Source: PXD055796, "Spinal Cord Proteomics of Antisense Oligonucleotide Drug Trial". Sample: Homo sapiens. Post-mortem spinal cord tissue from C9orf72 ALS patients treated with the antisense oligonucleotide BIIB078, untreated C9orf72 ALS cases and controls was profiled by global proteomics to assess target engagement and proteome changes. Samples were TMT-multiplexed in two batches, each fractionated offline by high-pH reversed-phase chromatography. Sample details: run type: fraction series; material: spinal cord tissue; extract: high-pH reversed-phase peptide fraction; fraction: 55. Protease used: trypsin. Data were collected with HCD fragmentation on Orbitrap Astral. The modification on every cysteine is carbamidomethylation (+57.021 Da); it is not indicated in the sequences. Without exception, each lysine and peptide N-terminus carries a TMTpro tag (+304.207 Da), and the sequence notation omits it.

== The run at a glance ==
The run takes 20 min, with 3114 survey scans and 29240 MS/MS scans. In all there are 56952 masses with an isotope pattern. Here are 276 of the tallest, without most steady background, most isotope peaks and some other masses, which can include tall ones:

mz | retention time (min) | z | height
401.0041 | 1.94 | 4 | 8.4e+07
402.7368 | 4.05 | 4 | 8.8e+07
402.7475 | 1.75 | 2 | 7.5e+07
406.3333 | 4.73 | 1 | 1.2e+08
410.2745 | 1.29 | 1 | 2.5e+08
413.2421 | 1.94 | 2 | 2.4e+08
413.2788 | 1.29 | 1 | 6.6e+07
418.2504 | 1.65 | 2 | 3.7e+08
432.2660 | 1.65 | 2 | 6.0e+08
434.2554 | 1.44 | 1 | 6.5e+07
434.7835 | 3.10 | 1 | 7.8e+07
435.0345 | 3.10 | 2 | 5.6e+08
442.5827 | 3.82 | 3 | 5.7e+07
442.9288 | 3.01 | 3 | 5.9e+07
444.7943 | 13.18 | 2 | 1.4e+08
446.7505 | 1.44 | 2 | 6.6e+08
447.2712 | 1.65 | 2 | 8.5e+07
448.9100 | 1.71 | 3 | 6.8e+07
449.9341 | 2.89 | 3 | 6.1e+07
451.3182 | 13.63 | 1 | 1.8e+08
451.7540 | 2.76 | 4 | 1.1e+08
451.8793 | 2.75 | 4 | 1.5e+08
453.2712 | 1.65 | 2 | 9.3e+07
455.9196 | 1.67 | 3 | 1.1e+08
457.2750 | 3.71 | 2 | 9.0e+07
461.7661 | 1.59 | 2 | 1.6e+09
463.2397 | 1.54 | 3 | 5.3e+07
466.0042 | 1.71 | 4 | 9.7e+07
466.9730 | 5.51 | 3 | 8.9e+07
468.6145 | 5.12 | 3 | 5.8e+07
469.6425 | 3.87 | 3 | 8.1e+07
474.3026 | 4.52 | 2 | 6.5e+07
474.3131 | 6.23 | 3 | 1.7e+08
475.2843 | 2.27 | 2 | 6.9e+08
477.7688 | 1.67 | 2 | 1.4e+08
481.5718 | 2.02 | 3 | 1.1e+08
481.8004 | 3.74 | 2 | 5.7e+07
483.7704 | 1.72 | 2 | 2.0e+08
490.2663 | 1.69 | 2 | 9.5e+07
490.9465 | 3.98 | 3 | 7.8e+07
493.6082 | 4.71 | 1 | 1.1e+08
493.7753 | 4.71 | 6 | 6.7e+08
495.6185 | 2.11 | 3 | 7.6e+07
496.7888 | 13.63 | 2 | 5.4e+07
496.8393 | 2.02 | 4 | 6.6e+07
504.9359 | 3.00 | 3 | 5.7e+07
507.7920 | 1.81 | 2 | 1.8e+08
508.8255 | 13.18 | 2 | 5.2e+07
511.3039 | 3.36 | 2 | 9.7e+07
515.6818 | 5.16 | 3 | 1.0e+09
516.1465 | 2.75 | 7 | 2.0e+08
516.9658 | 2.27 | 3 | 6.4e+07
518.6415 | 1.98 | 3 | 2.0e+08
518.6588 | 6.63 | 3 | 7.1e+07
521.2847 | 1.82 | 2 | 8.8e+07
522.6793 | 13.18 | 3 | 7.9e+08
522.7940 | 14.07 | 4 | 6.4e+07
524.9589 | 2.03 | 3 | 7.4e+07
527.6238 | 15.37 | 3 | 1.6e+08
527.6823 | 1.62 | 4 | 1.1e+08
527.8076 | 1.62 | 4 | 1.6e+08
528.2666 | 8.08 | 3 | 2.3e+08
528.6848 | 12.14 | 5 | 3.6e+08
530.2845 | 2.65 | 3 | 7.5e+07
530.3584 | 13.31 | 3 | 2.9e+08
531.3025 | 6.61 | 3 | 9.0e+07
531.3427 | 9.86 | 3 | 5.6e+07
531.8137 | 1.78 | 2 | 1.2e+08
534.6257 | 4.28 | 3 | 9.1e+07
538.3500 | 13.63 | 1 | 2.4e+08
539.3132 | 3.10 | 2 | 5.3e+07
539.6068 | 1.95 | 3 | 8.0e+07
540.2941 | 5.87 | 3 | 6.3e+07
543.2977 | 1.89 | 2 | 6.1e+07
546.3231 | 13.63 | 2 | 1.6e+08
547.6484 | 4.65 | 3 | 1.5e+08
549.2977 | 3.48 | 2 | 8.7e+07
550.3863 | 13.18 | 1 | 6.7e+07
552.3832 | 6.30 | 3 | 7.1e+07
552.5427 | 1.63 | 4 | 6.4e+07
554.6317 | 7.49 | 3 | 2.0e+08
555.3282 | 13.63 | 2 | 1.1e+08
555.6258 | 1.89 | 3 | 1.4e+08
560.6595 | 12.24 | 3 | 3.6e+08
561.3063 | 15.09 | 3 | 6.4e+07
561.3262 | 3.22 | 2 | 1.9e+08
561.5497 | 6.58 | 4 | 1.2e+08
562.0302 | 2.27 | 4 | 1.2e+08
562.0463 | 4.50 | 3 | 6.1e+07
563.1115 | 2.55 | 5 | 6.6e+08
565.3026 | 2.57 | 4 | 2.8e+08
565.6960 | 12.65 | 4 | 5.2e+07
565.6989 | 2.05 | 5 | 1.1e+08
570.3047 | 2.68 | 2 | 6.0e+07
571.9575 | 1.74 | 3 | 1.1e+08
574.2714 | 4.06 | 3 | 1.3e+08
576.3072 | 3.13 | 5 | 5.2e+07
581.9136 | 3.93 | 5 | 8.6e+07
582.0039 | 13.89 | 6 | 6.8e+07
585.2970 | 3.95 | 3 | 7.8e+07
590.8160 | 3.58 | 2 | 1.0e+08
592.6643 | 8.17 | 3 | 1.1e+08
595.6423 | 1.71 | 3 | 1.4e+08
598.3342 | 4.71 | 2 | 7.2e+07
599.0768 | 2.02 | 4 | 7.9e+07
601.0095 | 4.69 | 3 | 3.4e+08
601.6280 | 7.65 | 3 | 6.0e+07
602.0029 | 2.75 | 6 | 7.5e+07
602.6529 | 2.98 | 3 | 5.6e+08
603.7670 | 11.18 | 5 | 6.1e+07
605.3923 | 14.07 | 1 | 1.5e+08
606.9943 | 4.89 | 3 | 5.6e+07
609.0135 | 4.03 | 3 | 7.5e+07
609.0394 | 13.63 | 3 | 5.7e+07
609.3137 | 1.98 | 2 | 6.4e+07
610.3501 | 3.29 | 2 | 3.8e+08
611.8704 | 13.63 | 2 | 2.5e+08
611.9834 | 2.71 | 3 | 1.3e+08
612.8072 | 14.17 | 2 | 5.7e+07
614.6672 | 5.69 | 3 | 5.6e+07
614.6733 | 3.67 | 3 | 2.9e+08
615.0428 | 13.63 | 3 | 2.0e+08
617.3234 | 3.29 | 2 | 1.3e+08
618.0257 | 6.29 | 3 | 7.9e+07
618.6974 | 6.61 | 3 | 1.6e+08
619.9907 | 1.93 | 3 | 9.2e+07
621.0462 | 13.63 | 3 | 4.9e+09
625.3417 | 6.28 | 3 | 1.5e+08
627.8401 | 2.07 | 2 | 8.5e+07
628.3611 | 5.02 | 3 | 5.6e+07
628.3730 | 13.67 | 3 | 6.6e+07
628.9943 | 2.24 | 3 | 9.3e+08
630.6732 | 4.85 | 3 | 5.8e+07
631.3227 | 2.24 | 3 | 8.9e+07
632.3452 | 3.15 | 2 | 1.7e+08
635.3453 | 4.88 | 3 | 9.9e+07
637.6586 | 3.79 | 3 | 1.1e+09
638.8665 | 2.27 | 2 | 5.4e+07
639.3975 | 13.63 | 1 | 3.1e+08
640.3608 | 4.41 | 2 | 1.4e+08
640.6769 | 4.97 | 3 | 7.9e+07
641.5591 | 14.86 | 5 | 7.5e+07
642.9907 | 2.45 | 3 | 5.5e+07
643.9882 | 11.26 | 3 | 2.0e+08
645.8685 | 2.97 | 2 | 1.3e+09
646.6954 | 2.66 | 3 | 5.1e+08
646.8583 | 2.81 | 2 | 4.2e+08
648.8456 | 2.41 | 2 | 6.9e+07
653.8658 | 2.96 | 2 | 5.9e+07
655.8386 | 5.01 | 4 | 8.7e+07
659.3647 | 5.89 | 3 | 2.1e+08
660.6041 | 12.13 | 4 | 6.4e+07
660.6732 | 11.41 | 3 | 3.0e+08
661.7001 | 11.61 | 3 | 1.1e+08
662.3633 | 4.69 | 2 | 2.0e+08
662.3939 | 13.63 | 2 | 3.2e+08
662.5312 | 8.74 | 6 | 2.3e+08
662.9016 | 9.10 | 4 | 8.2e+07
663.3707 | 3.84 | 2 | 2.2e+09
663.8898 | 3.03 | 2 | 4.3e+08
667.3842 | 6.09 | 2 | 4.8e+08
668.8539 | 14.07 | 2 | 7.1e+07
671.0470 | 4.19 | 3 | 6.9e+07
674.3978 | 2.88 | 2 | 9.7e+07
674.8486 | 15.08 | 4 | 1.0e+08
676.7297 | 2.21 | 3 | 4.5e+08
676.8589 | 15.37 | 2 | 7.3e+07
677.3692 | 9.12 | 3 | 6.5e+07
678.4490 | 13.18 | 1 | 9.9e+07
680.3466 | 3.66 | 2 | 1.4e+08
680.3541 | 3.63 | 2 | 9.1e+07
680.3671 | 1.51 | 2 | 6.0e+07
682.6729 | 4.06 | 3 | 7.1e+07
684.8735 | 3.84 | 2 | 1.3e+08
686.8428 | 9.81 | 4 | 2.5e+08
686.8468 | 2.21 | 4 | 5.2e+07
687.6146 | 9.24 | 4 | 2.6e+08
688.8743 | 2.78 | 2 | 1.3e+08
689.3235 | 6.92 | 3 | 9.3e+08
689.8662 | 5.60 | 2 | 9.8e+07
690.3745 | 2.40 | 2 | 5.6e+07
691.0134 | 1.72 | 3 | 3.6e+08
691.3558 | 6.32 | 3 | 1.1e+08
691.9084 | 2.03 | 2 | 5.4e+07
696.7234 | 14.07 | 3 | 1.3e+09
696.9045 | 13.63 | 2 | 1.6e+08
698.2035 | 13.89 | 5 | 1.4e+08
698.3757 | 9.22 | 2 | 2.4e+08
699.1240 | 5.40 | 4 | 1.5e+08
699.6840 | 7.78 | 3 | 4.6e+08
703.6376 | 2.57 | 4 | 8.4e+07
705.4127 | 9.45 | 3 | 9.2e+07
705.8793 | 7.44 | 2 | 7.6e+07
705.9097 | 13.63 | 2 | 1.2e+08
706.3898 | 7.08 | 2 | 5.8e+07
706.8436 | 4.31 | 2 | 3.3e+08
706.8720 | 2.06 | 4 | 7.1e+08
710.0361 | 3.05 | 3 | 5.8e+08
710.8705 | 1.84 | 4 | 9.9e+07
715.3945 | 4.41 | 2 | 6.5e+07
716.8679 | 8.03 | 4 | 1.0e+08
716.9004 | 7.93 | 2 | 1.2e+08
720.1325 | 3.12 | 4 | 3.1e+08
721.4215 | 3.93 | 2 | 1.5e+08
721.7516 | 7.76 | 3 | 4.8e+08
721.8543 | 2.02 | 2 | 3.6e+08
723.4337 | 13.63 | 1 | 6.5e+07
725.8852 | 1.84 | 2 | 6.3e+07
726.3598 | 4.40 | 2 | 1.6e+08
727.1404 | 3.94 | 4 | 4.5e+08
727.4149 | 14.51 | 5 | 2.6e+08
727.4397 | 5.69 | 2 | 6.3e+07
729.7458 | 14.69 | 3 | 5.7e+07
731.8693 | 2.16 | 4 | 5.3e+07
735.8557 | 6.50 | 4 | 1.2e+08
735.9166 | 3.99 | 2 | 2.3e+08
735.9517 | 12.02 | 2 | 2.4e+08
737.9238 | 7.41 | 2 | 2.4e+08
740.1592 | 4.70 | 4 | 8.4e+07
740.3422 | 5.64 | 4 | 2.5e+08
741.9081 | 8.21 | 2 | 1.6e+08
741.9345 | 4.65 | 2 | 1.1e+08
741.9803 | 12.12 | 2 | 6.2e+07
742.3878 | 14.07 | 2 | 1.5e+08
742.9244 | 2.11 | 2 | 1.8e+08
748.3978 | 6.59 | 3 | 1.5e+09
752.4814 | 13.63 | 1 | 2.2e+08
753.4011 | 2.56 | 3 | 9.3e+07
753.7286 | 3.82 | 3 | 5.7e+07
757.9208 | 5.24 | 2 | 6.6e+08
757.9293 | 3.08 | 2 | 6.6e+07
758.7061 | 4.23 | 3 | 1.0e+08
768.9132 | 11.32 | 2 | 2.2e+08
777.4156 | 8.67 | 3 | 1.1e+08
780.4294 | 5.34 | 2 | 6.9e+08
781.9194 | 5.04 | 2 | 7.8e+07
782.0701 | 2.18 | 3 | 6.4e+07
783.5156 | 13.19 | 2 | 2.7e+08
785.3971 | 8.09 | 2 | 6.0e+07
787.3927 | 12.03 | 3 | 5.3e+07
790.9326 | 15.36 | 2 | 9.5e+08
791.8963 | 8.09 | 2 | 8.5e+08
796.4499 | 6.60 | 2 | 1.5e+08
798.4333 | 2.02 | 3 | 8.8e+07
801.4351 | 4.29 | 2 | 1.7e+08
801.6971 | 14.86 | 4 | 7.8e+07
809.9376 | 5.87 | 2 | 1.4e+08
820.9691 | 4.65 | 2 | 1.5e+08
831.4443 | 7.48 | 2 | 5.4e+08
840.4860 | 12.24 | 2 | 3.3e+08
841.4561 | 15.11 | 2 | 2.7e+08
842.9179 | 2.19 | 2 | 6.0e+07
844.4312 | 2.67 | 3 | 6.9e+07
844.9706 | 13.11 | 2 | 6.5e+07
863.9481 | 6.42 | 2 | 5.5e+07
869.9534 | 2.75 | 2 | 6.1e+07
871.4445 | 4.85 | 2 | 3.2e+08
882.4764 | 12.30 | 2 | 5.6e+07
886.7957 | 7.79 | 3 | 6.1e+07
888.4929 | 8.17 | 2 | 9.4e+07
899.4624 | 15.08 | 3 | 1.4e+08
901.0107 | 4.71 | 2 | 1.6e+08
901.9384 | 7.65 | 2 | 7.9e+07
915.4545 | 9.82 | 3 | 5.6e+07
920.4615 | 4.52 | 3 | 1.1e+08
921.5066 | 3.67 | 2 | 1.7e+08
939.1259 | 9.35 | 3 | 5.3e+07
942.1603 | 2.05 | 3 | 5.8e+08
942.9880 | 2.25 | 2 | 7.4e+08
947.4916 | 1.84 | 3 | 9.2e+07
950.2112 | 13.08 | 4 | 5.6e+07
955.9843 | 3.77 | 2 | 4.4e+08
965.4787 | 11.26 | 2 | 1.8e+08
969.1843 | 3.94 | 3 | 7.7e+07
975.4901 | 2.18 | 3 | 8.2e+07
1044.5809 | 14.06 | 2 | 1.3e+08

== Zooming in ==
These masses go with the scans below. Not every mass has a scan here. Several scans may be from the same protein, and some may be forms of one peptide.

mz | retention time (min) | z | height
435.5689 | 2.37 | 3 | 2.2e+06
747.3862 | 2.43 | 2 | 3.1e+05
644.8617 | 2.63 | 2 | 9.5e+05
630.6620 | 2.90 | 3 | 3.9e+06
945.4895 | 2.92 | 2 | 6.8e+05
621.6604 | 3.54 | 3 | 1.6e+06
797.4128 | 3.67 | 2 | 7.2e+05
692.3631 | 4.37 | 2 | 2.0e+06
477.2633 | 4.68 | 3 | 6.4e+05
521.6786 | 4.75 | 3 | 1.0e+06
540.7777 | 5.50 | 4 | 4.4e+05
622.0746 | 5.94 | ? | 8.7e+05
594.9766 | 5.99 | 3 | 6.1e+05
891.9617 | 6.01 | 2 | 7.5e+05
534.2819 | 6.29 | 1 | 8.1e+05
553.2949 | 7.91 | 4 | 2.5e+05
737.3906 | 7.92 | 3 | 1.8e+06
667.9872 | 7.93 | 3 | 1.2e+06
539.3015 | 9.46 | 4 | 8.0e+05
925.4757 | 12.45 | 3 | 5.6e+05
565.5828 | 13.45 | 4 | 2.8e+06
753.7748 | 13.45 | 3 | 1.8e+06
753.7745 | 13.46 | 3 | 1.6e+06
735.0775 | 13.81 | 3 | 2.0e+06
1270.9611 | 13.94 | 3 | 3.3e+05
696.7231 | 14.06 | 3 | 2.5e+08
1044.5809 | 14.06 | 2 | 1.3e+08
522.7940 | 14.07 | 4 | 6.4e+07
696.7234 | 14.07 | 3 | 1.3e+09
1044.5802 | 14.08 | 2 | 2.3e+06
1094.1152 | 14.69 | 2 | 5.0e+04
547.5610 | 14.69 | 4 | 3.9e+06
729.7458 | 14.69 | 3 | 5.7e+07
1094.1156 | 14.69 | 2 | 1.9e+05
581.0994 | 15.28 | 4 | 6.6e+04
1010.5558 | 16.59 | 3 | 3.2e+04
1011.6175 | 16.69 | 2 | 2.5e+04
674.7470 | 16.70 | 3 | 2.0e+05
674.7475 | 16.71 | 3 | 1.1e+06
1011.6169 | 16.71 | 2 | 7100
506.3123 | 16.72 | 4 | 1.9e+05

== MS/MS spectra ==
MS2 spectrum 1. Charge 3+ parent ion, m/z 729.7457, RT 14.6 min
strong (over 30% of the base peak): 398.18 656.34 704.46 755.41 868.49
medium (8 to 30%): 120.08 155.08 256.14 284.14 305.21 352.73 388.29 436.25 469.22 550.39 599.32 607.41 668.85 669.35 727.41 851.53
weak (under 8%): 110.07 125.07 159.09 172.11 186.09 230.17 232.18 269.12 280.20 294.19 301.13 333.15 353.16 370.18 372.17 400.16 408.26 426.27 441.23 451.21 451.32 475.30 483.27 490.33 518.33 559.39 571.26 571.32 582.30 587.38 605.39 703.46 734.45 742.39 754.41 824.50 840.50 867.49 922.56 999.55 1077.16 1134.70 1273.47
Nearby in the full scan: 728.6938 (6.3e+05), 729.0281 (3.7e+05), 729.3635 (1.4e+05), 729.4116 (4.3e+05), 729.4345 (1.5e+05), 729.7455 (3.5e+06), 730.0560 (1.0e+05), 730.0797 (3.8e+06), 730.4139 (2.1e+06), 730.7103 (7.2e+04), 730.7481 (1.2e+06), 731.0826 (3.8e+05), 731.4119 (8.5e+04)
Fragment annotation: y2 +KV = 550.39, y3 +G = 607.41, y4 +P = 704.46, y4 2+ = 352.73, y5 +F = 851.53, y5 2+ = 426.27, y6 +A = 922.56, b1 +M = 436.25, b2 +Y = 599.32, b3 +G = 656.34, b4 +V = 755.41, b5 +L = 868.49, a1 = 408.26, a2 = 571.32, a4 = 727.41, a5 = 840.50, internal PG = 155.08, internal NA = 186.09, internal PW-CO = 256.14, internal PW = 284.14, internal WN = 301.13, internal NAF = 333.15, internal WNA = 372.17, internal PWN = 398.18, internal PWNA = 469.22, internal GK = 490.33, internal PGK = 587.38, internal FPGK = 734.45, immonium F = 120.08, immonium W = 159.09, cleaved tag = 305.21
Suggested sequence: MYGVLPWNAFPGKV
Reliability: 0.99
Other candidates: none close
Protein: Myelin proteolipid protein (PLP1, P60201)

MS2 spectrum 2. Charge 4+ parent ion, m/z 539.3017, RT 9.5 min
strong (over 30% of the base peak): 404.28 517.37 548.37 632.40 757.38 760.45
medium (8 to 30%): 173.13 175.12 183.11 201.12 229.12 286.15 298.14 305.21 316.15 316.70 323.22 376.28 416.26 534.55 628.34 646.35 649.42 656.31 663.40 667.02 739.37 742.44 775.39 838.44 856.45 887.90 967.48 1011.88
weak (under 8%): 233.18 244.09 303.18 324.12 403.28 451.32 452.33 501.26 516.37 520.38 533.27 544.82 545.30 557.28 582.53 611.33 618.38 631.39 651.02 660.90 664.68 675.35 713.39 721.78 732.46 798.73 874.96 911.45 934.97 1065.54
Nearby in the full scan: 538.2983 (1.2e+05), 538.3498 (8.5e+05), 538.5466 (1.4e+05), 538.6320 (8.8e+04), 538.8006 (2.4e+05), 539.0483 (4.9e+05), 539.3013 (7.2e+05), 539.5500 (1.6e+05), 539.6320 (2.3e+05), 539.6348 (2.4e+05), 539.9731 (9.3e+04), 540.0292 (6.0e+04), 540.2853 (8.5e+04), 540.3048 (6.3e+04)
Fragment annotation: -
Suggested sequence: no confident match

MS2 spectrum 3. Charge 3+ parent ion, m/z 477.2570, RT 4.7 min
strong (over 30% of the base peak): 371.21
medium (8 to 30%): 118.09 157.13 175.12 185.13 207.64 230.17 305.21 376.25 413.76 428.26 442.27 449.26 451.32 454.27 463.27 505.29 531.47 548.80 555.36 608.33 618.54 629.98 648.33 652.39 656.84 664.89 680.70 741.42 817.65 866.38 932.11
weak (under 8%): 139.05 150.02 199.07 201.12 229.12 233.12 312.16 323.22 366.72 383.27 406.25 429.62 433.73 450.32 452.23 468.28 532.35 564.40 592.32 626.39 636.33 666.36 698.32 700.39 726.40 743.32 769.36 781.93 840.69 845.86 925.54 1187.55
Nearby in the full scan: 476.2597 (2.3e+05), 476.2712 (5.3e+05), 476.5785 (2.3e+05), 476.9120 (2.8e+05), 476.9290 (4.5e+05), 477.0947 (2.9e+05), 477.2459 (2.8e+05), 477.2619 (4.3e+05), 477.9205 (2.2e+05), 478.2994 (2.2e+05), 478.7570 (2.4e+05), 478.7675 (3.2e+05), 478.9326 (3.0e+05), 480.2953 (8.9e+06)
Fragment annotation: y1 +V = 118.09, b1 +H = 442.27, b2 +I = 555.36, b3 +A = 626.39, b4 +D = 741.42, b4 2+ = 371.21, b6 +LA = 925.54, b6 2+ = 463.27, b8 2+ +GN = 548.80, b9 2+ +S = 592.32, b10 2+ +E = 656.84, y2-H2O = 229.12, b6-H2O 2+ = 454.27, b10-NH3 2+ = 648.33, cleaved tag = 305.21
Suggested sequence: HIADLAGNSEV
Reliability: 0.99
Other candidates: none close
Protein: Alpha-enolase (ENO1, P06733)

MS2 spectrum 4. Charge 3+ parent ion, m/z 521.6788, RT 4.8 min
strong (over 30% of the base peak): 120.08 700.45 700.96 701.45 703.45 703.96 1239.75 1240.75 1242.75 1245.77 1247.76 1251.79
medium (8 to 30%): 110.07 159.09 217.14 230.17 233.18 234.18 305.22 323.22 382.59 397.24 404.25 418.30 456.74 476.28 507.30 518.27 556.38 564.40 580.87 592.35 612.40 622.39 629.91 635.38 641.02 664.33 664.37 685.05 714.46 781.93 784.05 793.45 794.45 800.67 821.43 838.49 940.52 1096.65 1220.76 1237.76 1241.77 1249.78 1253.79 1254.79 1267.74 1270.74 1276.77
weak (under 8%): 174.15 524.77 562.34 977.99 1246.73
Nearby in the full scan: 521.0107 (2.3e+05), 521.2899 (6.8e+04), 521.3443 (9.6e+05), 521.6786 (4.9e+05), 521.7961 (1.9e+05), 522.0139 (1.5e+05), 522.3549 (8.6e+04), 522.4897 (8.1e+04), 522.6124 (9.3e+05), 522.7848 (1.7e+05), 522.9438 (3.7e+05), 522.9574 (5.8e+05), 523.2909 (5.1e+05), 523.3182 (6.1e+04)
Fragment annotation: -
Suggested sequence: no peptide assigned

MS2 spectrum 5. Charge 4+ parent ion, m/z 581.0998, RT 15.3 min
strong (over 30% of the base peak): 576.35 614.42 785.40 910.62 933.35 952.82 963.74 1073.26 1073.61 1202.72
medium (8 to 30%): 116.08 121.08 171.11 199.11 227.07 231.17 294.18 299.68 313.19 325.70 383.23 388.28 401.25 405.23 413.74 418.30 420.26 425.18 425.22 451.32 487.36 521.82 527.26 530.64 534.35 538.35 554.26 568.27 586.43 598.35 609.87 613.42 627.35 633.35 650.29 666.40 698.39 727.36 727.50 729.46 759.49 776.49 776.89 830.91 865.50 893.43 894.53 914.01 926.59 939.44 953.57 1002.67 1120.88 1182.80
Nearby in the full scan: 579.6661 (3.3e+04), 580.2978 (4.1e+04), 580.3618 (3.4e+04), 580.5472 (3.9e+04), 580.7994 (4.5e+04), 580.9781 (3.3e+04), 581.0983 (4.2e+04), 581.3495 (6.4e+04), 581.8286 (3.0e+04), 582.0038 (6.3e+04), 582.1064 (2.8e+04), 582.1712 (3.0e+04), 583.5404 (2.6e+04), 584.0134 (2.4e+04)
Fragment annotation: y1 +K = 451.32, y2 +M(+15.99) = 598.35, y2 2+ = 299.68, y5 +IEL = 953.57, y9 2+ = 698.39, b3 +PLV = 614.42, b4 +I = 727.50, b6 +QA = 926.59, y2-CH4SO = 534.35, y9-CH4SO 2+ = 666.40, a2 = 487.36, a3 = 586.43
Suggested sequence: PLVIQAMPTLIELM(+15.99)K
Reliability: 0.60
Other candidates: none close
Protein: Importin subunit beta-1 (KPNB1, Q14974), if the peptide is right

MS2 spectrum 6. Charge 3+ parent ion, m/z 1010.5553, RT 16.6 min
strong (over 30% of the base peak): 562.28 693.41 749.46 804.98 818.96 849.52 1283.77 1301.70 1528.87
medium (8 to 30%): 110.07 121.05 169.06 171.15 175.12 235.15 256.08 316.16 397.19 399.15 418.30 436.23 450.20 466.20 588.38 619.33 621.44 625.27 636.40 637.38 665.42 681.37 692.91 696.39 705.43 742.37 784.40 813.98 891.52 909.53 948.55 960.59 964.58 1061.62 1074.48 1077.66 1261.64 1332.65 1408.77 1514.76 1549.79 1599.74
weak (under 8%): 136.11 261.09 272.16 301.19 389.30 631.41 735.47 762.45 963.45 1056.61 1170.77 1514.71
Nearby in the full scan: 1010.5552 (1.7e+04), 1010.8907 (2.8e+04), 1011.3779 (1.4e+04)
Fragment annotation: y1 +R = 175.12, y5 = 619.33, y8 +QDT = 963.45, y11 +VAQ = 1261.64, y12 +A = 1332.65, b1 +L = 418.30, b3 +VN = 631.41, b6 +LYG = 964.58, b7 +L = 1077.66, b10 2+ +LHG = 692.91, b11 2+ +L = 749.46, y9-NH3 = 1074.48, y14-NH3 = 1514.71, b12-NH3 2+ = 804.98, b16-H2O 2+ = 960.59, internal HGLQ = 436.23, immonium H = 110.07, b10 2+ isotope = 693.41
Suggested sequence: LVNLYGLLHGLQAAVAQQDTLMEAR picked at isotope +1
Reliability: 0.90
Other candidates: none close
Protein: Rho guanine nucleotide exchange factor 2 (ARHGEF2, Q92974)

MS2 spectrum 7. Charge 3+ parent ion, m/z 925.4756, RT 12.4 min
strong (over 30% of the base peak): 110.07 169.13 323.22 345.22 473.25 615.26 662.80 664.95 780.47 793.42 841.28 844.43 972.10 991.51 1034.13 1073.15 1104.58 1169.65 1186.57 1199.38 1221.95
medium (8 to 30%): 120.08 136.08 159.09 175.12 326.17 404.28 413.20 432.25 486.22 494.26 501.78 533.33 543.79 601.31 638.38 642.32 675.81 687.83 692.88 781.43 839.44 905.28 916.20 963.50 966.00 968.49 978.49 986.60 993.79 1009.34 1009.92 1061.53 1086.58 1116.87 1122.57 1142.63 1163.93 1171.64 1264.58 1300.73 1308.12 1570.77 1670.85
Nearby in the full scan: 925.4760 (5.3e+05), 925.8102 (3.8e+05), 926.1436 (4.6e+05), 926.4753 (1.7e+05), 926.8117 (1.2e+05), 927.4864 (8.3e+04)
Fragment annotation: y1 +R = 175.12, y3 +GI = 345.22, y7 = 844.43, y15 = 1670.85, b1 +V = 404.28, b2 +E = 533.33, b7 = 991.51, b8 +I = 1104.58, b10 +PV = 1300.73, b8-H2O = 1086.58, a7 = 963.50, internal PVE = 326.17, internal PVES = 413.20, internal PVESSD = 615.26, immonium W = 159.09
Suggested sequence: VENGEGTIPVESSDIVPTWDGIR
Reliability: 0.90
Other candidates: none close
Protein: Double-stranded RNA-specific adenosine deaminase (ADAR, P55265)

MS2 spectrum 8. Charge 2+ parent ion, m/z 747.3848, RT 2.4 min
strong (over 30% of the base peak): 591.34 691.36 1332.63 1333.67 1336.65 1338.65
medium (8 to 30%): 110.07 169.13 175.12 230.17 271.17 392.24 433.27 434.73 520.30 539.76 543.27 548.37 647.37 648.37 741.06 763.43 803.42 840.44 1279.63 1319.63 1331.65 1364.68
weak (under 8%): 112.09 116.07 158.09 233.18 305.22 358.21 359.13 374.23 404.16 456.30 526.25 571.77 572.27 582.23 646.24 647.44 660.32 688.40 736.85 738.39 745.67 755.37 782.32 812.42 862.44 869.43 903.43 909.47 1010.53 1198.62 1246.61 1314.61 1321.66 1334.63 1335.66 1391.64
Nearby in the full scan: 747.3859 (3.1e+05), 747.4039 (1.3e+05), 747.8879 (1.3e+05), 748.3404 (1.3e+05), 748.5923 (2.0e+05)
Fragment annotation: y1 +R = 175.12, y6 = 691.36, y8 +PD = 903.43, b1 +S = 392.24, b2 +Q = 520.30, b3 +A = 591.34, b4 +P = 688.40, b5 +D = 803.42, y1-NH3 = 158.09, y2-NH3 = 271.17, y3-NH3 = 358.21, parent-H2O 2+ = 738.39, internal GMQS = 404.16, immonium R-NH3 = 112.09, cleaved tag = 305.22
Suggested sequence: SQAPDGMQSLR
Reliability: 0.98
Other candidates: none close
Protein: Non-receptor tyrosine-protein kinase TYK2 (TYK2, P29597)

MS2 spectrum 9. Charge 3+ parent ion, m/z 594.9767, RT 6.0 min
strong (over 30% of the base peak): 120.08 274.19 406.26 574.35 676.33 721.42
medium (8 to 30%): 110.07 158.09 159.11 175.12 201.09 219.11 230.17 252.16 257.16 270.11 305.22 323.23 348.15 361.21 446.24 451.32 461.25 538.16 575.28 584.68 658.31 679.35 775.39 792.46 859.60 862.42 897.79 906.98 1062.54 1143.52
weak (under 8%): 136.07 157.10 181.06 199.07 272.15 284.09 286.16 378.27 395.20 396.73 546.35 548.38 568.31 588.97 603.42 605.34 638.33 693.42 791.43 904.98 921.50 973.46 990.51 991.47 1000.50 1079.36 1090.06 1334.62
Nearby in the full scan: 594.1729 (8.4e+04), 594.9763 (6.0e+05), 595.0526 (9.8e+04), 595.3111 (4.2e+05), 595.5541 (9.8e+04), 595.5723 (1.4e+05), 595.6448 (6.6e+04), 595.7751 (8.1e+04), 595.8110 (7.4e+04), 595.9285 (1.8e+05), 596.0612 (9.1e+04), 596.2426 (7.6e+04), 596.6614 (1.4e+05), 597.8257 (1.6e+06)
Fragment annotation: y1 +R = 175.12, y2 +V = 274.19, y4 +GD = 446.24, y5 +E = 575.28, y6 +T = 676.33, y7 +V = 775.39, y8 +S = 862.42, y9 +E = 991.47, b1 +T = 406.26, b3 +PA = 574.35, b4 +F = 721.42, b5 +A = 792.46, b6 +E = 921.50, y1-NH3 = 158.09, y2-NH3 = 257.16, y6-H2O = 658.31, y9-H2O = 973.46, b7-H2O = 990.51, a1 = 378.27, a3 = 546.35, a4 = 693.42, parent-H2O 3+ = 588.97, internal AE = 201.09, internal AF = 219.11, internal FAE = 348.15, immonium F = 120.08, cleaved tag = 305.22
Suggested sequence: TPAFAESVTEGDVR
Reliability: 0.99
Other candidates: none close
Protein: Dihydrolipoyllysine-residue succinyltransferase component of 2-oxoglutarate dehydrogenase complex, mitochondrial (DLST, P36957)

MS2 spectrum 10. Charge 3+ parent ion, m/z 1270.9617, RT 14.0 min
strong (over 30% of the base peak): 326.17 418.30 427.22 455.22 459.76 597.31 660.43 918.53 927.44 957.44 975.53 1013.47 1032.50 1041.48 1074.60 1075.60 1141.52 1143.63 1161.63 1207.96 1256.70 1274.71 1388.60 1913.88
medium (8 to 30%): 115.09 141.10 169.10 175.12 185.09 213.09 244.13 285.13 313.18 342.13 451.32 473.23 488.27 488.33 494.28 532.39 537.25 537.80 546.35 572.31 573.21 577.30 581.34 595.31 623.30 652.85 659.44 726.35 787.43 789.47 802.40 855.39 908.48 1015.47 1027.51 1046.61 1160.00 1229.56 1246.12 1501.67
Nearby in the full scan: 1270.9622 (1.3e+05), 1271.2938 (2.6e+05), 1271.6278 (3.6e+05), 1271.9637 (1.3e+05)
Fragment annotation: y1 +R = 175.12, y5 = 597.31, y6 +E = 726.35, y7 +E = 855.39, y9 +SA = 1013.47, y11 +GA = 1141.52, y13 +CS = 1388.60, y14 +L = 1501.67, y18 = 1913.88, y18 2+ = 957.44, y20 2+ +PA = 1041.48, b1 +L = 418.30, b3 +LE = 660.43, b4 +E = 789.47, b5 +E = 918.53, b6 +G = 975.53, b7 +V = 1074.60, b8 +S = 1161.63, b9 +L = 1274.71, y8-NH3 2+ = 455.22, b8-H2O = 1143.63, b9-H2O = 1256.70, a7 = 1046.61, internal PA-CO = 141.10, internal PA = 169.10, internal PD-CO = 185.09, internal PD = 213.09, internal GVS = 244.13, internal LPD = 326.17, b7 isotope = 1075.60
Suggested sequence: LLEEEGVSLPDLEPAPLDSLCSGASAEEPTSHR picked at isotope +1
Reliability: 0.99
Other candidates: none close
Protein: Cytosolic iron-sulfur assembly component 3 (CIAO3, Q9H6Q4)

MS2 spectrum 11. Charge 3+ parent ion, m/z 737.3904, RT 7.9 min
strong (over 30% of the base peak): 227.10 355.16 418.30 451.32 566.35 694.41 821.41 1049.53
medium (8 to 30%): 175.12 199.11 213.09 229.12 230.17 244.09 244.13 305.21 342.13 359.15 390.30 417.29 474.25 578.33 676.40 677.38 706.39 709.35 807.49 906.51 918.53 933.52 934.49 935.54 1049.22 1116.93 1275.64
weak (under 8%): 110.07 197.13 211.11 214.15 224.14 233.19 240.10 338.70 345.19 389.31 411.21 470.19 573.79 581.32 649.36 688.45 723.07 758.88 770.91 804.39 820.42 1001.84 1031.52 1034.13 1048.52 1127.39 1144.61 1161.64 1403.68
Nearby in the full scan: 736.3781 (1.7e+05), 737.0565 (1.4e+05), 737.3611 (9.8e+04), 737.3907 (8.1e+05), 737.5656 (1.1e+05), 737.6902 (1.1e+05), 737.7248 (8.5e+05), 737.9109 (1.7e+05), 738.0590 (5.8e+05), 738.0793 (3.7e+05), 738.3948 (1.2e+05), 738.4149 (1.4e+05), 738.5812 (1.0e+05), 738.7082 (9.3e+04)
Fragment annotation: y1 +K = 451.32, y2 +D = 566.35, y3 +Q = 694.41, y4 +L = 807.49, y5 +Q = 935.54, y7 +PE = 1161.64, y7 2+ = 581.32, b1 +I = 418.30, b2 +C = 578.33, b3 +Q = 706.39, b4 +D = 821.41, b5 +I = 934.49, b6 +D = 1049.53, b9 +PEQ = 1403.68, y3-H2O = 676.40, y3-NH3 = 677.38, y3-H2O 2+ = 338.70, y5-NH3 = 918.53, y7-NH3 = 1144.61, b4-NH3 = 804.39, b6-H2O = 1031.52, a1 = 390.30, internal PE-CO = 199.11, internal DP = 213.09, internal PE = 227.10, internal DI = 229.12, internal QD = 244.09, internal DPE = 342.13, internal PEQ = 355.16, internal DPEQ = 470.19, cleaved tag = 305.21
Suggested sequence: ICQDIDPEQLQDK
Reliability: 0.99
Other candidates: none close
Protein: Importin subunit beta-1 (KPNB1, Q14974)

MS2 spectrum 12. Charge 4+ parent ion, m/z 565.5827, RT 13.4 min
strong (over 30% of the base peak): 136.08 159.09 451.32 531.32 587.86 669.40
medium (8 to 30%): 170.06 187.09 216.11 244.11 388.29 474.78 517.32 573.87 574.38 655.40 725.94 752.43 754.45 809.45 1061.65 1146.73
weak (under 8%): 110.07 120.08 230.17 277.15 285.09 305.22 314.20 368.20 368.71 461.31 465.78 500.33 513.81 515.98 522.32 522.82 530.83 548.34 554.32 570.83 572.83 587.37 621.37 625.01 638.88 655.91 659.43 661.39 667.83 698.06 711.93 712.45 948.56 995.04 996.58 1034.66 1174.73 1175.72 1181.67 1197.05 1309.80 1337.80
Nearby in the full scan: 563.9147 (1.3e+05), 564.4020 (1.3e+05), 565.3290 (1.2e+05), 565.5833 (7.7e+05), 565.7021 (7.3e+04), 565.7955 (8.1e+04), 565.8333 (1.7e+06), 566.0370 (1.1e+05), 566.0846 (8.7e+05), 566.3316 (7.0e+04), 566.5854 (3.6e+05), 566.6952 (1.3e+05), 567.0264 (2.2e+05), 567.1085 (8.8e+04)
Fragment annotation: y1 +K = 451.32, y3 +WD = 752.43, y4 +G = 809.45, b1 +R = 461.31, b6 = 948.56, b6 2+ = 474.78, b7 +L = 1061.65, b7 2+ = 531.32, b8 +L = 1174.73, b8 2+ = 587.86, b9 +Y = 1337.80, b9 2+ = 669.40, b10 2+ +I = 725.94, b11 2+ +G = 754.45, y2-H2O = 548.34, y3-NH3 2+ = 368.20, b6-H2O 2+ = 465.78, b7-H2O 2+ = 522.32, a8 = 1146.73, a9 = 1309.80, internal GW-CO = 216.11, internal GW = 244.11, internal LY = 277.15, internal SLL = 314.20, immonium F = 120.08, immonium Y = 136.08, immonium W = 159.09, cleaved tag = 305.22, b7-H2O 2+ isotope = 522.82, b8 isotope = 1175.72
Suggested sequence: RPFGVSLLYIGWDK
Reliability: 0.99
Other candidates: none close
Protein: Proteasome subunit alpha type-4 (PSMA4, P25789)

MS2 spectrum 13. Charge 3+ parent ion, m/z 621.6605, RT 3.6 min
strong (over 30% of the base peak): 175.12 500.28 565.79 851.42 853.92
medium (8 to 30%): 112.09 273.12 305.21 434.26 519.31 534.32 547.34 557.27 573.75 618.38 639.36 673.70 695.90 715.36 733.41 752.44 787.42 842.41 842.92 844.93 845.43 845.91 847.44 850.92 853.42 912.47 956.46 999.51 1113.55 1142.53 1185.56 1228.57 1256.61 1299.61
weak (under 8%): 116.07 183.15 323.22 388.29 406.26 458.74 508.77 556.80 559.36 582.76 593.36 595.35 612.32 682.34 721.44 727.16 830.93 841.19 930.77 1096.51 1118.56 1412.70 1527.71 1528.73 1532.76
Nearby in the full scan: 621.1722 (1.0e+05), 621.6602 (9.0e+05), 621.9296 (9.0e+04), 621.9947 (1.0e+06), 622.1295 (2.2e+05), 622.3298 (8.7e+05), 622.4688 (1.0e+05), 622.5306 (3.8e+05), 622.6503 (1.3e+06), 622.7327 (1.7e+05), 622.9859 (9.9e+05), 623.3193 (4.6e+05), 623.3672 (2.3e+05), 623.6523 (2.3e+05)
Fragment annotation: y1 +R = 175.12, y4 +PID = 500.28, y8 2+ = 508.77, y9 2+ +N = 565.79, y12 2+ +LAD = 715.36, b1 +E = 434.26, b2 +L = 547.34, b3 +A = 618.38, b4 +D = 733.41, b5 +N = 847.44, b9 2+ = 682.34, b11 2+ +PI = 787.42, b12 2+ +D = 844.93, y2-NH3 = 273.12, y5-NH3 = 639.36, y6-NH3 = 752.44, y7-NH3 = 912.47, y8-NH3 = 999.51, y9-NH3 = 1113.55, y9-H2O 2+ = 556.80, y9-NH3 2+ = 557.27, y10-NH3 = 1228.57, y11-NH3 = 1299.61, y12-NH3 = 1412.70, a1 = 406.26, immonium R-NH3 = 112.09, cleaved tag = 305.21
Suggested sequence: ELADNSCLRPIDR
Reliability: 0.99
Other candidates: none close
Protein: Ubiquitin carboxyl-terminal hydrolase 40 (USP40, Q9NVE5)

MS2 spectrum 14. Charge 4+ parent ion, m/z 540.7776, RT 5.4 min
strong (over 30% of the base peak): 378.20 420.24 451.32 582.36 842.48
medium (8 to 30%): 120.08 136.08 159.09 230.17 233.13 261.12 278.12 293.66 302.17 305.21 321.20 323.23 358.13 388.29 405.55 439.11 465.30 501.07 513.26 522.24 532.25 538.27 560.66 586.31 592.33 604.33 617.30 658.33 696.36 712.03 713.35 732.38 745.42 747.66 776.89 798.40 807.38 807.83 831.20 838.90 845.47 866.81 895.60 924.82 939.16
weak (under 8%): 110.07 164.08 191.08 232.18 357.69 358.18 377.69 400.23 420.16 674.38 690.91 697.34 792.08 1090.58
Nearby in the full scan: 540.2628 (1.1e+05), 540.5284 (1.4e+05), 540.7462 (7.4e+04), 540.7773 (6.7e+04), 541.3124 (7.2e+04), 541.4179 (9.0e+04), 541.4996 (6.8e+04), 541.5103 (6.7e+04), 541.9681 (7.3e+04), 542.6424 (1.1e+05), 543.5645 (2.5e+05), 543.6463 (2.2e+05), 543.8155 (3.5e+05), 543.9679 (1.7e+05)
Fragment annotation: y1 +K = 451.32, y2 +M = 582.36, y3 +Y = 745.42, y4 +P = 842.48, b1 +D = 420.24, b3 +PS = 604.33, b4 +Q = 732.38, b5 +I = 845.47, b3-H2O = 586.31, internal NNE = 358.13, immonium Y = 136.08, cleaved tag = 305.21
Suggested sequence: DPSQIDNNEPYMK picked at isotope +1
Reliability: 0.99
Other candidates: none close
Protein: Eukaryotic translation initiation factor 3 subunit I (EIF3I, Q13347)

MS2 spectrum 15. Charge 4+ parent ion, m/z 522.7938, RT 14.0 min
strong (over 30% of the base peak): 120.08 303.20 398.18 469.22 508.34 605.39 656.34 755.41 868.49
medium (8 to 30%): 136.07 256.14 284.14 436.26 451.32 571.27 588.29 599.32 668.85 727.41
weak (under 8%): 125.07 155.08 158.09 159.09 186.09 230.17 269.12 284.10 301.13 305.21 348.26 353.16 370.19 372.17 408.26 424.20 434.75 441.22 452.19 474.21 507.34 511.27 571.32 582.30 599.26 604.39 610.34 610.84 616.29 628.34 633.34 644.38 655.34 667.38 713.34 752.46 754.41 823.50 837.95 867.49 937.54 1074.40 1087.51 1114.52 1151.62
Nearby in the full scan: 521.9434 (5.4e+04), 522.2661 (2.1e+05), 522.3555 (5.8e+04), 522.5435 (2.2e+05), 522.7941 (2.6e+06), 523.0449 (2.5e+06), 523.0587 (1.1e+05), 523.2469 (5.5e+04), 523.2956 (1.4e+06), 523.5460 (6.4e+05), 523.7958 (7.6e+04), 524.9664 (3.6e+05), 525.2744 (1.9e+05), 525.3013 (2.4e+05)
Compared with scan 1, this peptide measures about 99.07 Da lighter. Recurring here: that scan's b1, b2, b3, b4 and b5. Shifted by that mass, divided by the ion's charge: scan 1's y2 to 451.32 (y1 here), y3 to 508.34 (y2 here), y4 to 605.39 (y3 here), y4 2+ to 303.20 (y3 2+ here), y5 to 752.46 (y4 here).
Fragment annotation: y1 +K = 451.32, y2 +G = 508.34, y3 +P = 605.39, y3 2+ = 303.20, y4 +F = 752.46, y5 +A = 823.50, y6 +N = 937.54, y8 2+ +PW = 610.84, y9 2+ +L = 667.38, b1 +M = 436.26, b2 +Y = 599.32, b3 +G = 656.34, b4 +V = 755.41, b5 +L = 868.49, b7 +PW = 1151.62, a1 = 408.26, a2 = 571.32, a3 = 628.34, a4 = 727.41, internal PG = 155.08, internal NA-CO = 158.09, internal NA = 186.09, internal PW-CO = 256.14, internal PW = 284.14, internal WN = 301.13, internal WNA = 372.17, internal PWN = 398.18, internal PWNA = 469.22, internal LPWN = 511.27, internal PWNAF = 616.29, internal PWNAFP = 713.34, immonium F = 120.08, immonium Y = 136.07, immonium W = 159.09, cleaved tag = 305.21
Suggested sequence: MYGVLPWNAFPGK
Reliability: 0.99
Other candidates: none close
Protein: Myelin proteolipid protein (PLP1, P60201)

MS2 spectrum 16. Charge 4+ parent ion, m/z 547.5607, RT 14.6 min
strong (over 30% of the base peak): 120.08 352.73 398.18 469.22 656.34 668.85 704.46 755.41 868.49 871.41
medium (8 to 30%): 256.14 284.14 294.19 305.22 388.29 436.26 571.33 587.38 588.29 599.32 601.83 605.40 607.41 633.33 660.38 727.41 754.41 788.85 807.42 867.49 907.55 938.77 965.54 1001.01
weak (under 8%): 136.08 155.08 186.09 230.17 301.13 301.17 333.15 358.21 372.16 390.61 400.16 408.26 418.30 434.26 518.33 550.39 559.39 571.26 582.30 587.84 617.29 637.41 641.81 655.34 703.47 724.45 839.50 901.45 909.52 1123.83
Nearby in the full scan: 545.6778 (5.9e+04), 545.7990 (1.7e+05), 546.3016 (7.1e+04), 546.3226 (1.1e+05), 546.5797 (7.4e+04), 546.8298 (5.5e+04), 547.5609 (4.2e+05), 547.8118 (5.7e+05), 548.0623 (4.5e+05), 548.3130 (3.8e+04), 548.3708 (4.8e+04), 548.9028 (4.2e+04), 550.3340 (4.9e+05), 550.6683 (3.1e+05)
Same neutral mass as scan 1, at another charge and at about the same time. Recurring here: scan 1's b2, b3, b4, b5, y2, y3, y4 and y4 2+.
Fragment annotation: y2 +KV = 550.39, y3 +G = 607.41, y4 +P = 704.46, y4 2+ = 352.73, y9 2+ = 660.38, b1 +M = 436.26, b2 +Y = 599.32, b3 +G = 656.34, b4 +V = 755.41, b5 +L = 868.49, b6 +P = 965.54, a1 = 408.26, a2 = 571.33, a4 = 727.41, internal PG = 155.08, internal NA = 186.09, internal PW-CO = 256.14, internal PW = 284.14, internal WN = 301.13, internal NAF = 333.15, internal WNA = 372.16, internal PWN = 398.18, internal PWNA = 469.22, internal PGK = 587.38, immonium F = 120.08, immonium Y = 136.08, cleaved tag = 305.22
Suggested sequence: MYGVLPWNAFPGKV
Reliability: 0.99
Other candidates: none close
Protein: Myelin proteolipid protein (PLP1, P60201)

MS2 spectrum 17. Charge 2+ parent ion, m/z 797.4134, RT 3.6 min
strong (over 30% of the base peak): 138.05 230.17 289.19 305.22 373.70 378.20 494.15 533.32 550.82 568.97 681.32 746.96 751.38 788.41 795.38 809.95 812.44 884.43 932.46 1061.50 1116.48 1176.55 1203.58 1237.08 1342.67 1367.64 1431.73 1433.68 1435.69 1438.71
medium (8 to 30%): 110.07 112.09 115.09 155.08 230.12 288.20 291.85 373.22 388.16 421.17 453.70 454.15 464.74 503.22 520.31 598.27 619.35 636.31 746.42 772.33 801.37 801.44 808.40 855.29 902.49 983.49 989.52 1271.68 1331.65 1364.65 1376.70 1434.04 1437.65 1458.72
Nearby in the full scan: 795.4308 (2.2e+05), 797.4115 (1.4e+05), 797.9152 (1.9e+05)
Fragment annotation: y3 +PTR = 373.22, y8 = 932.46, y9 +E = 1061.50, b2 +LD = 533.32, parent-H2O 2+ = 788.41, immonium R-NH3 = 112.09
Suggested sequence: LDEQCSAIPTR
Reliability: 0.90
Other candidates: none close
Protein: Anaphase-promoting complex subunit 4 (ANAPC4, Q9UJX5)

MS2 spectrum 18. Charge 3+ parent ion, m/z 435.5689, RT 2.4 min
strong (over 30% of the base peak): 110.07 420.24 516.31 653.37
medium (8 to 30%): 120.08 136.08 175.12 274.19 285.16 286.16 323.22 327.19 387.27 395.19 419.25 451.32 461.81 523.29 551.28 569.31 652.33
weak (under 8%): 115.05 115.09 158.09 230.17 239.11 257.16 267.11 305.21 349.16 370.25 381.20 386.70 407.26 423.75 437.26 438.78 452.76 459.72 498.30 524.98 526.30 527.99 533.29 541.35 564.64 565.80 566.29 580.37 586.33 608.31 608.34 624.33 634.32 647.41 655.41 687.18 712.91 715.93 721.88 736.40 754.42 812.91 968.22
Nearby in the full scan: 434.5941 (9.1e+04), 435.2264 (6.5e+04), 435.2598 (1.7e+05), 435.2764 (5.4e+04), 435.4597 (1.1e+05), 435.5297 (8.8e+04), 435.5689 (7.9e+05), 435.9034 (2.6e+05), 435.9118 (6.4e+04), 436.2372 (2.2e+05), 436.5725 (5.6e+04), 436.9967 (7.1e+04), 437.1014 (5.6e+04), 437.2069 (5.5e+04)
Fragment annotation: y1 +R = 175.12, y2 +V = 274.19, y3 +L = 387.27, y4 +E = 516.31, y5 +H = 653.37, y5 2+ = 327.19, y6 +T = 754.42, b1 +D = 420.24, b2 +M = 551.28, b3 +T = 652.33, b4 2+ +H = 395.19, b5 2+ +E = 459.72, b7 2+ +LV = 565.80, y1-NH3 = 158.09, y2-NH3 = 257.16, y4-H2O = 498.30, y6-H2O = 736.40, b3-H2O = 634.32, a2 = 523.29, a3 = 624.33, internal TH = 239.11, internal HE = 267.11, immonium H = 110.07, cleaved tag = 305.21
Suggested sequence: DMTHELVR
Reliability: 0.99
Other candidates: none close
Protein: Tensin-1 (TNS1, Q9HBL0)

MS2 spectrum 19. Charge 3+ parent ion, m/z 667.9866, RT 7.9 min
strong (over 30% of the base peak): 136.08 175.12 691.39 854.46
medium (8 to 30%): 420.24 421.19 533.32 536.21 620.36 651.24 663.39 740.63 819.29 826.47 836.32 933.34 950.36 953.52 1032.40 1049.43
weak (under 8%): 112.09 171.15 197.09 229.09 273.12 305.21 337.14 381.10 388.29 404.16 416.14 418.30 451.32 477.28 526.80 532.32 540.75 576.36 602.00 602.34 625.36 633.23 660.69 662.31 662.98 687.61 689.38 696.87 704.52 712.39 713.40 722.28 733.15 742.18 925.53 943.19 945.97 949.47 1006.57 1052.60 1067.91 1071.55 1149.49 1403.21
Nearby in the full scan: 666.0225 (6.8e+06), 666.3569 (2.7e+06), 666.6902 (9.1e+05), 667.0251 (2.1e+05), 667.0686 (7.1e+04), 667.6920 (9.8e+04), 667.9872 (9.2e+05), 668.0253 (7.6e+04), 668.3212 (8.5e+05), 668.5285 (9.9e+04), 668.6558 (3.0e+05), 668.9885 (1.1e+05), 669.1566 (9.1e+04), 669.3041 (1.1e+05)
Fragment annotation: y1 +R = 175.12, y3 +MD = 421.19, y4 +D = 536.21, y5 +D = 651.24, y6 +A = 722.28, y7 +N = 836.32, y8 +N = 950.36, y9 +V = 1049.43, b1 +D = 420.24, b2 +L = 533.32, b3 +S = 620.36, b4 +A = 691.39, b5 +Y = 854.46, b6 +V = 953.52, b7 +V = 1052.60, y2-NH3 = 273.12, y3-NH3 = 404.16, y5-H2O = 633.23, y7-NH3 = 819.29, y8-NH3 = 933.34, y9-NH3 = 1032.40, b3-H2O = 602.34, a4 = 663.39, a5 = 826.47, a6 = 925.53, parent-NH3 3+ = 662.31, internal NN = 229.09, internal NADD = 416.14, immonium R-NH3 = 112.09, immonium Y = 136.08, cleaved tag = 305.21
Suggested sequence: DLSAYVVNNADDMDR
Reliability: 0.99
Other candidates: none close
Protein: Kinesin-like protein KIF3A (KIF3A, Q9Y496)

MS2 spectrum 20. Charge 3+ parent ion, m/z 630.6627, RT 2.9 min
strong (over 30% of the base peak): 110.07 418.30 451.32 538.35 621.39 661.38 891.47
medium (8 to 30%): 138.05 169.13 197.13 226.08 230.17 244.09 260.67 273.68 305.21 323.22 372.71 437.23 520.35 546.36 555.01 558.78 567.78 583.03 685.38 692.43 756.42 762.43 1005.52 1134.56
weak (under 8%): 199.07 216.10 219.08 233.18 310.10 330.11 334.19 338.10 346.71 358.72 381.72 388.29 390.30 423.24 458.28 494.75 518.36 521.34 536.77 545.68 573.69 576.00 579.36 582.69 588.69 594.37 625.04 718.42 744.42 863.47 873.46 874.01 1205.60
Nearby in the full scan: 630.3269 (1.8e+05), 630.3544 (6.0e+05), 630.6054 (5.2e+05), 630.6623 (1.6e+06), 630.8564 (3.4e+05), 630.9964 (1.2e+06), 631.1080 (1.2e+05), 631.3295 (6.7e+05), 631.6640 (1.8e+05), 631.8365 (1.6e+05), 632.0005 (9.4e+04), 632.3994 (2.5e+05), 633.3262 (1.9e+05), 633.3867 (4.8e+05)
Fragment annotation: y1 +K = 451.32, y2 +S = 538.35, y3 +M(+15.99) = 685.38, y4 +A = 756.42, b1 +L = 418.30, b2 +Q = 546.36, b3 +D = 661.38, b4 +T = 762.43, b5 +E = 891.47, b6 +N = 1005.52, b7 +E = 1134.56, b8 +A = 1205.60, y2-H2O = 520.35, y2-H2O 2+ = 260.67, y3-CH4SO = 621.39, y3-H2O 2+ = 334.19, y4-CH4SO = 692.43, b4-H2O = 744.42, b5-H2O = 873.46, a1 = 390.30, a2 = 518.36, a5 = 863.47, internal QD-CO = 216.10, internal AM(+15.99) = 219.08, internal QD = 244.09, cleaved tag = 305.21
Suggested sequence: LQDTENEAM(+15.99)SK
Reliability: 0.99
Other candidates: none close
Protein: Formin-like protein 2 (FMNL2, Q96PY5)

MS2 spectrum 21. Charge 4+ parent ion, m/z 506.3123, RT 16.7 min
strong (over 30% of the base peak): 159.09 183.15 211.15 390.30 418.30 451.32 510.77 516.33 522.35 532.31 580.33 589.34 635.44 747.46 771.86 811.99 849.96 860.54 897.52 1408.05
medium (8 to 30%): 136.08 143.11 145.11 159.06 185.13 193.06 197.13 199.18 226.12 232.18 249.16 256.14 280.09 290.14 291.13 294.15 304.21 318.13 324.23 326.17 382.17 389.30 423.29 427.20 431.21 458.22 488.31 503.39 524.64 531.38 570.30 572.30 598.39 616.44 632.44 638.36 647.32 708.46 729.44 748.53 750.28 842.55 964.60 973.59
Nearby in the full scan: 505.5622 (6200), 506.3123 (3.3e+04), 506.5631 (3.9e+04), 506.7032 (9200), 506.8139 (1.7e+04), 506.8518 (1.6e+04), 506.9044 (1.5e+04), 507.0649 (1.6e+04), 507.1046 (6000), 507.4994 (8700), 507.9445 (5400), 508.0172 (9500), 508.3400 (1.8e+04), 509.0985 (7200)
Fragment annotation: y1 +K = 451.32, y2 +A = 522.35, y3 +I = 635.44, y4 +I = 748.53, y5 2+ +P = 423.29, y6 2+ +W = 516.33, b1 +I = 418.30, b2 +L = 531.38, b3 +T = 632.44, b4 +D = 747.46, b5 +I = 860.54, b4-H2O = 729.44, b6-H2O = 973.59, a1 = 390.30, a2 = 503.39, internal PII = 324.23, internal IMW = 431.21, immonium W = 159.09
Suggested sequence: ILTDIMWPIIAK
Reliability: 0.99
Other candidates: none close
Protein: Bifunctional coenzyme A synthase (COASY, Q13057)

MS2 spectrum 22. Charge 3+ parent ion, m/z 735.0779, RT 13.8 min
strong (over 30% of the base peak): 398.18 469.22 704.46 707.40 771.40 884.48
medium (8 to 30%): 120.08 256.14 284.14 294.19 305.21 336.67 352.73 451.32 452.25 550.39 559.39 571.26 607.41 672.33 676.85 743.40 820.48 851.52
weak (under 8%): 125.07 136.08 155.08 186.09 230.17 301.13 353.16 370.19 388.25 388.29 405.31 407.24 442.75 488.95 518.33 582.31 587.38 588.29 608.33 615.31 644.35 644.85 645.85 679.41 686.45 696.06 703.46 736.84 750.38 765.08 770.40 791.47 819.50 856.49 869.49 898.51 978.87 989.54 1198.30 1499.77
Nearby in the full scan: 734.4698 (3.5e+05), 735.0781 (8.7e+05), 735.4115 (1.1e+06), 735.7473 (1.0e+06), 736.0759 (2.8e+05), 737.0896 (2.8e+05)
Compared with scan 1, the neutral mass is about 16.00 Da heavier. Shared peaks include that scan's y2, y3, y4, y4 2+ and y5. Shifted by that mass: scan 1's b1 to 452.25, b2 to 615.31, b3 to 672.33, b4 to 771.40, b5 to 884.48.
Fragment annotation: y2 +KV = 550.39, y3 +G = 607.41, y4 +P = 704.46, y4 2+ = 352.73, y5 +F = 851.52, b1 +M(+15.99) = 452.25, b2 +Y = 615.31, b3 +G = 672.33, b4 +V = 771.40, b5 +L = 884.48, b10 = 1499.77, y4-H2O = 686.45, b3-CH4SO = 608.33, b4-CH4SO = 707.40, b5-CH4SO = 820.48, a4 = 743.40, a5 = 856.49, internal PG = 155.08, internal NA = 186.09, internal PW-CO = 256.14, internal PW = 284.14, internal WN = 301.13, internal PWN = 398.18, internal PWNA = 469.22, internal PGK = 587.38, immonium F = 120.08, immonium Y = 136.08, cleaved tag = 305.21
Suggested sequence: M(+15.99)YGVLPWNAFPGKV
Reliability: 0.99
Other candidates: none close
Protein: Myelin proteolipid protein (PLP1, P60201)

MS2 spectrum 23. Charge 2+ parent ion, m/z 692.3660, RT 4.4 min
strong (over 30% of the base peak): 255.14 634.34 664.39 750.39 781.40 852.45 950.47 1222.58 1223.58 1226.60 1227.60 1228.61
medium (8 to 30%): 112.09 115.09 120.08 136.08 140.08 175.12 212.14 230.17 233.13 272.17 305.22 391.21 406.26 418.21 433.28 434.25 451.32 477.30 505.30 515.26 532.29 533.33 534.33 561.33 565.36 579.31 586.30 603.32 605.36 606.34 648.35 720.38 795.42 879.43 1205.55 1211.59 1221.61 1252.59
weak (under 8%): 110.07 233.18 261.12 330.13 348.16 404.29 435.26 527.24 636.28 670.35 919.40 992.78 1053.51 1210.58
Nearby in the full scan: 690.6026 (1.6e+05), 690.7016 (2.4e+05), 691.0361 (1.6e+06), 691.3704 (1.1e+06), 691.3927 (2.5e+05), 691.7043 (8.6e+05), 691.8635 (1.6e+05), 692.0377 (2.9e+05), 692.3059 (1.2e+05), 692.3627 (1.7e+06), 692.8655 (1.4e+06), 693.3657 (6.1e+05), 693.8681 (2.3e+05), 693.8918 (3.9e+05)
Fragment annotation: y1 +R = 175.12, y2 +P = 272.17, y4 +PY = 532.29, y5 +A = 603.32, y6 +F = 750.39, y7 +E = 879.43, y8 +A = 950.47, b1 +E = 434.25, b2 +A = 505.30, b3 +E = 634.34, b4 +F = 781.40, b5 +A = 852.45, y2-NH3 = 255.14, y3-NH3 = 418.21, y4-NH3 = 515.26, y5-NH3 = 586.30, a1 = 406.26, a2 = 477.30, a3 = 606.34, internal PY-CO = 233.13, internal PY = 261.12, internal AEF = 348.16, immonium R-NH3 = 112.09, immonium F = 120.08, immonium Y = 136.08, cleaved tag = 305.22
Suggested sequence: EAEFAPYPR
Reliability: 0.99
Other candidates: none close
Protein: Amyloid-beta A4 precursor protein-binding family A member 1 (APBA1, Q02410)

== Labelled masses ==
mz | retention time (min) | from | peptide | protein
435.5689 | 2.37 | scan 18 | DMTHELVR | TNS1
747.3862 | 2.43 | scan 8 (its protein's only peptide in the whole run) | SQAPDGMQSLR | TYK2 (rests on one peptide)
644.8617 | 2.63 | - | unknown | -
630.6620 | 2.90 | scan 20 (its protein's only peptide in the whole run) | LQDTENEAM(+15.99)SK | FMNL2 (rests on one peptide)
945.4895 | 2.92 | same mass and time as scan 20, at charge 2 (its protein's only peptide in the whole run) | LQDTENEAM(+15.99)SK | FMNL2 (rests on one peptide)
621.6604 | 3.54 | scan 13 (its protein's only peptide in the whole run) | ELADNSCLRPIDR | USP40 (rests on one peptide)
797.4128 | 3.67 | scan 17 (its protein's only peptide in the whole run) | LDEQCSAIPTR | ANAPC4 (rests on one peptide)
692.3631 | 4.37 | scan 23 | EAEFAPYPR | APBA1
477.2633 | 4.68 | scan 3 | HIADLAGNSEV | ENO1
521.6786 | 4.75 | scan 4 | unknown | -
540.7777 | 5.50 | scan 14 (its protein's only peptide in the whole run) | DPSQIDNNEPYMK picked at isotope +1 | EIF3I (rests on one peptide)
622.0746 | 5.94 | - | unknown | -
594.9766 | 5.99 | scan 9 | TPAFAESVTEGDVR | DLST
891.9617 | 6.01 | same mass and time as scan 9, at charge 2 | TPAFAESVTEGDVR | DLST
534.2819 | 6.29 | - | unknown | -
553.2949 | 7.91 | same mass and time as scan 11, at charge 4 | ICQDIDPEQLQDK | KPNB1
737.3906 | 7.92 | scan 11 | ICQDIDPEQLQDK | KPNB1
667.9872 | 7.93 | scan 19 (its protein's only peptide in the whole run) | DLSAYVVNNADDMDR | KIF3A (rests on one peptide)
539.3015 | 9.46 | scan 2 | unknown | -
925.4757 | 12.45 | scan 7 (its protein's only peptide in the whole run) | VENGEGTIPVESSDIVPTWDGIR | ADAR (rests on one peptide)
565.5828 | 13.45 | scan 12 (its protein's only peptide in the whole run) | RPFGVSLLYIGWDK | PSMA4 (rests on one peptide)
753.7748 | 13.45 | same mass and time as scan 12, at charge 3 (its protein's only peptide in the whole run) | RPFGVSLLYIGWDK | PSMA4 (rests on one peptide)
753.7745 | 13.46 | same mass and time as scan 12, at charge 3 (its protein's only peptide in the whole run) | RPFGVSLLYIGWDK | PSMA4 (rests on one peptide)
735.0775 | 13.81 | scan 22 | M(+15.99)YGVLPWNAFPGKV | PLP1
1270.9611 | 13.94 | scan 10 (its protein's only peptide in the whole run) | LLEEEGVSLPDLEPAPLDSLCSGASAEEPTSHR picked at isotope +1 | CIAO3 (rests on one peptide)
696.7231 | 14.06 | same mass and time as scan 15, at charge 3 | MYGVLPWNAFPGK | PLP1
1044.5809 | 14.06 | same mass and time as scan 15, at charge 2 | MYGVLPWNAFPGK | PLP1
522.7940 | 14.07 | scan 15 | MYGVLPWNAFPGK | PLP1
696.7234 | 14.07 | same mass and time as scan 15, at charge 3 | MYGVLPWNAFPGK | PLP1
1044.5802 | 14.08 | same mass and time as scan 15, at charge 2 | MYGVLPWNAFPGK | PLP1
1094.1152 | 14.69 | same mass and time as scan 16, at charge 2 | MYGVLPWNAFPGKV | PLP1
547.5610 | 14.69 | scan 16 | MYGVLPWNAFPGKV | PLP1
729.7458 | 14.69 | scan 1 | MYGVLPWNAFPGKV | PLP1
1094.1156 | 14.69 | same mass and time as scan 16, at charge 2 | MYGVLPWNAFPGKV | PLP1
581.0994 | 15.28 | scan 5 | PLVIQAMPTLIELM(+15.99)K (uncertain) | KPNB1, if the peptide is right
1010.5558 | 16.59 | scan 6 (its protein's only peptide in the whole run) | LVNLYGLLHGLQAAVAQQDTLMEAR picked at isotope +1 | ARHGEF2 (rests on one peptide)
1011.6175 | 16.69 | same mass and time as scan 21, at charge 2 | ILTDIMWPIIAK | COASY
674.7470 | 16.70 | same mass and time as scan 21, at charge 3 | ILTDIMWPIIAK | COASY
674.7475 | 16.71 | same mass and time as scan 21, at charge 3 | ILTDIMWPIIAK | COASY
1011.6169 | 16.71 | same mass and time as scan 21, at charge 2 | ILTDIMWPIIAK | COASY
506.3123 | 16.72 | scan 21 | ILTDIMWPIIAK | COASY

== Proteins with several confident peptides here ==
- Scans 1, 15, 16 and 22: 2 peptides of Myelin proteolipid protein (PLP1, P60201). These scans cover residues 206-219 of its 277 residues.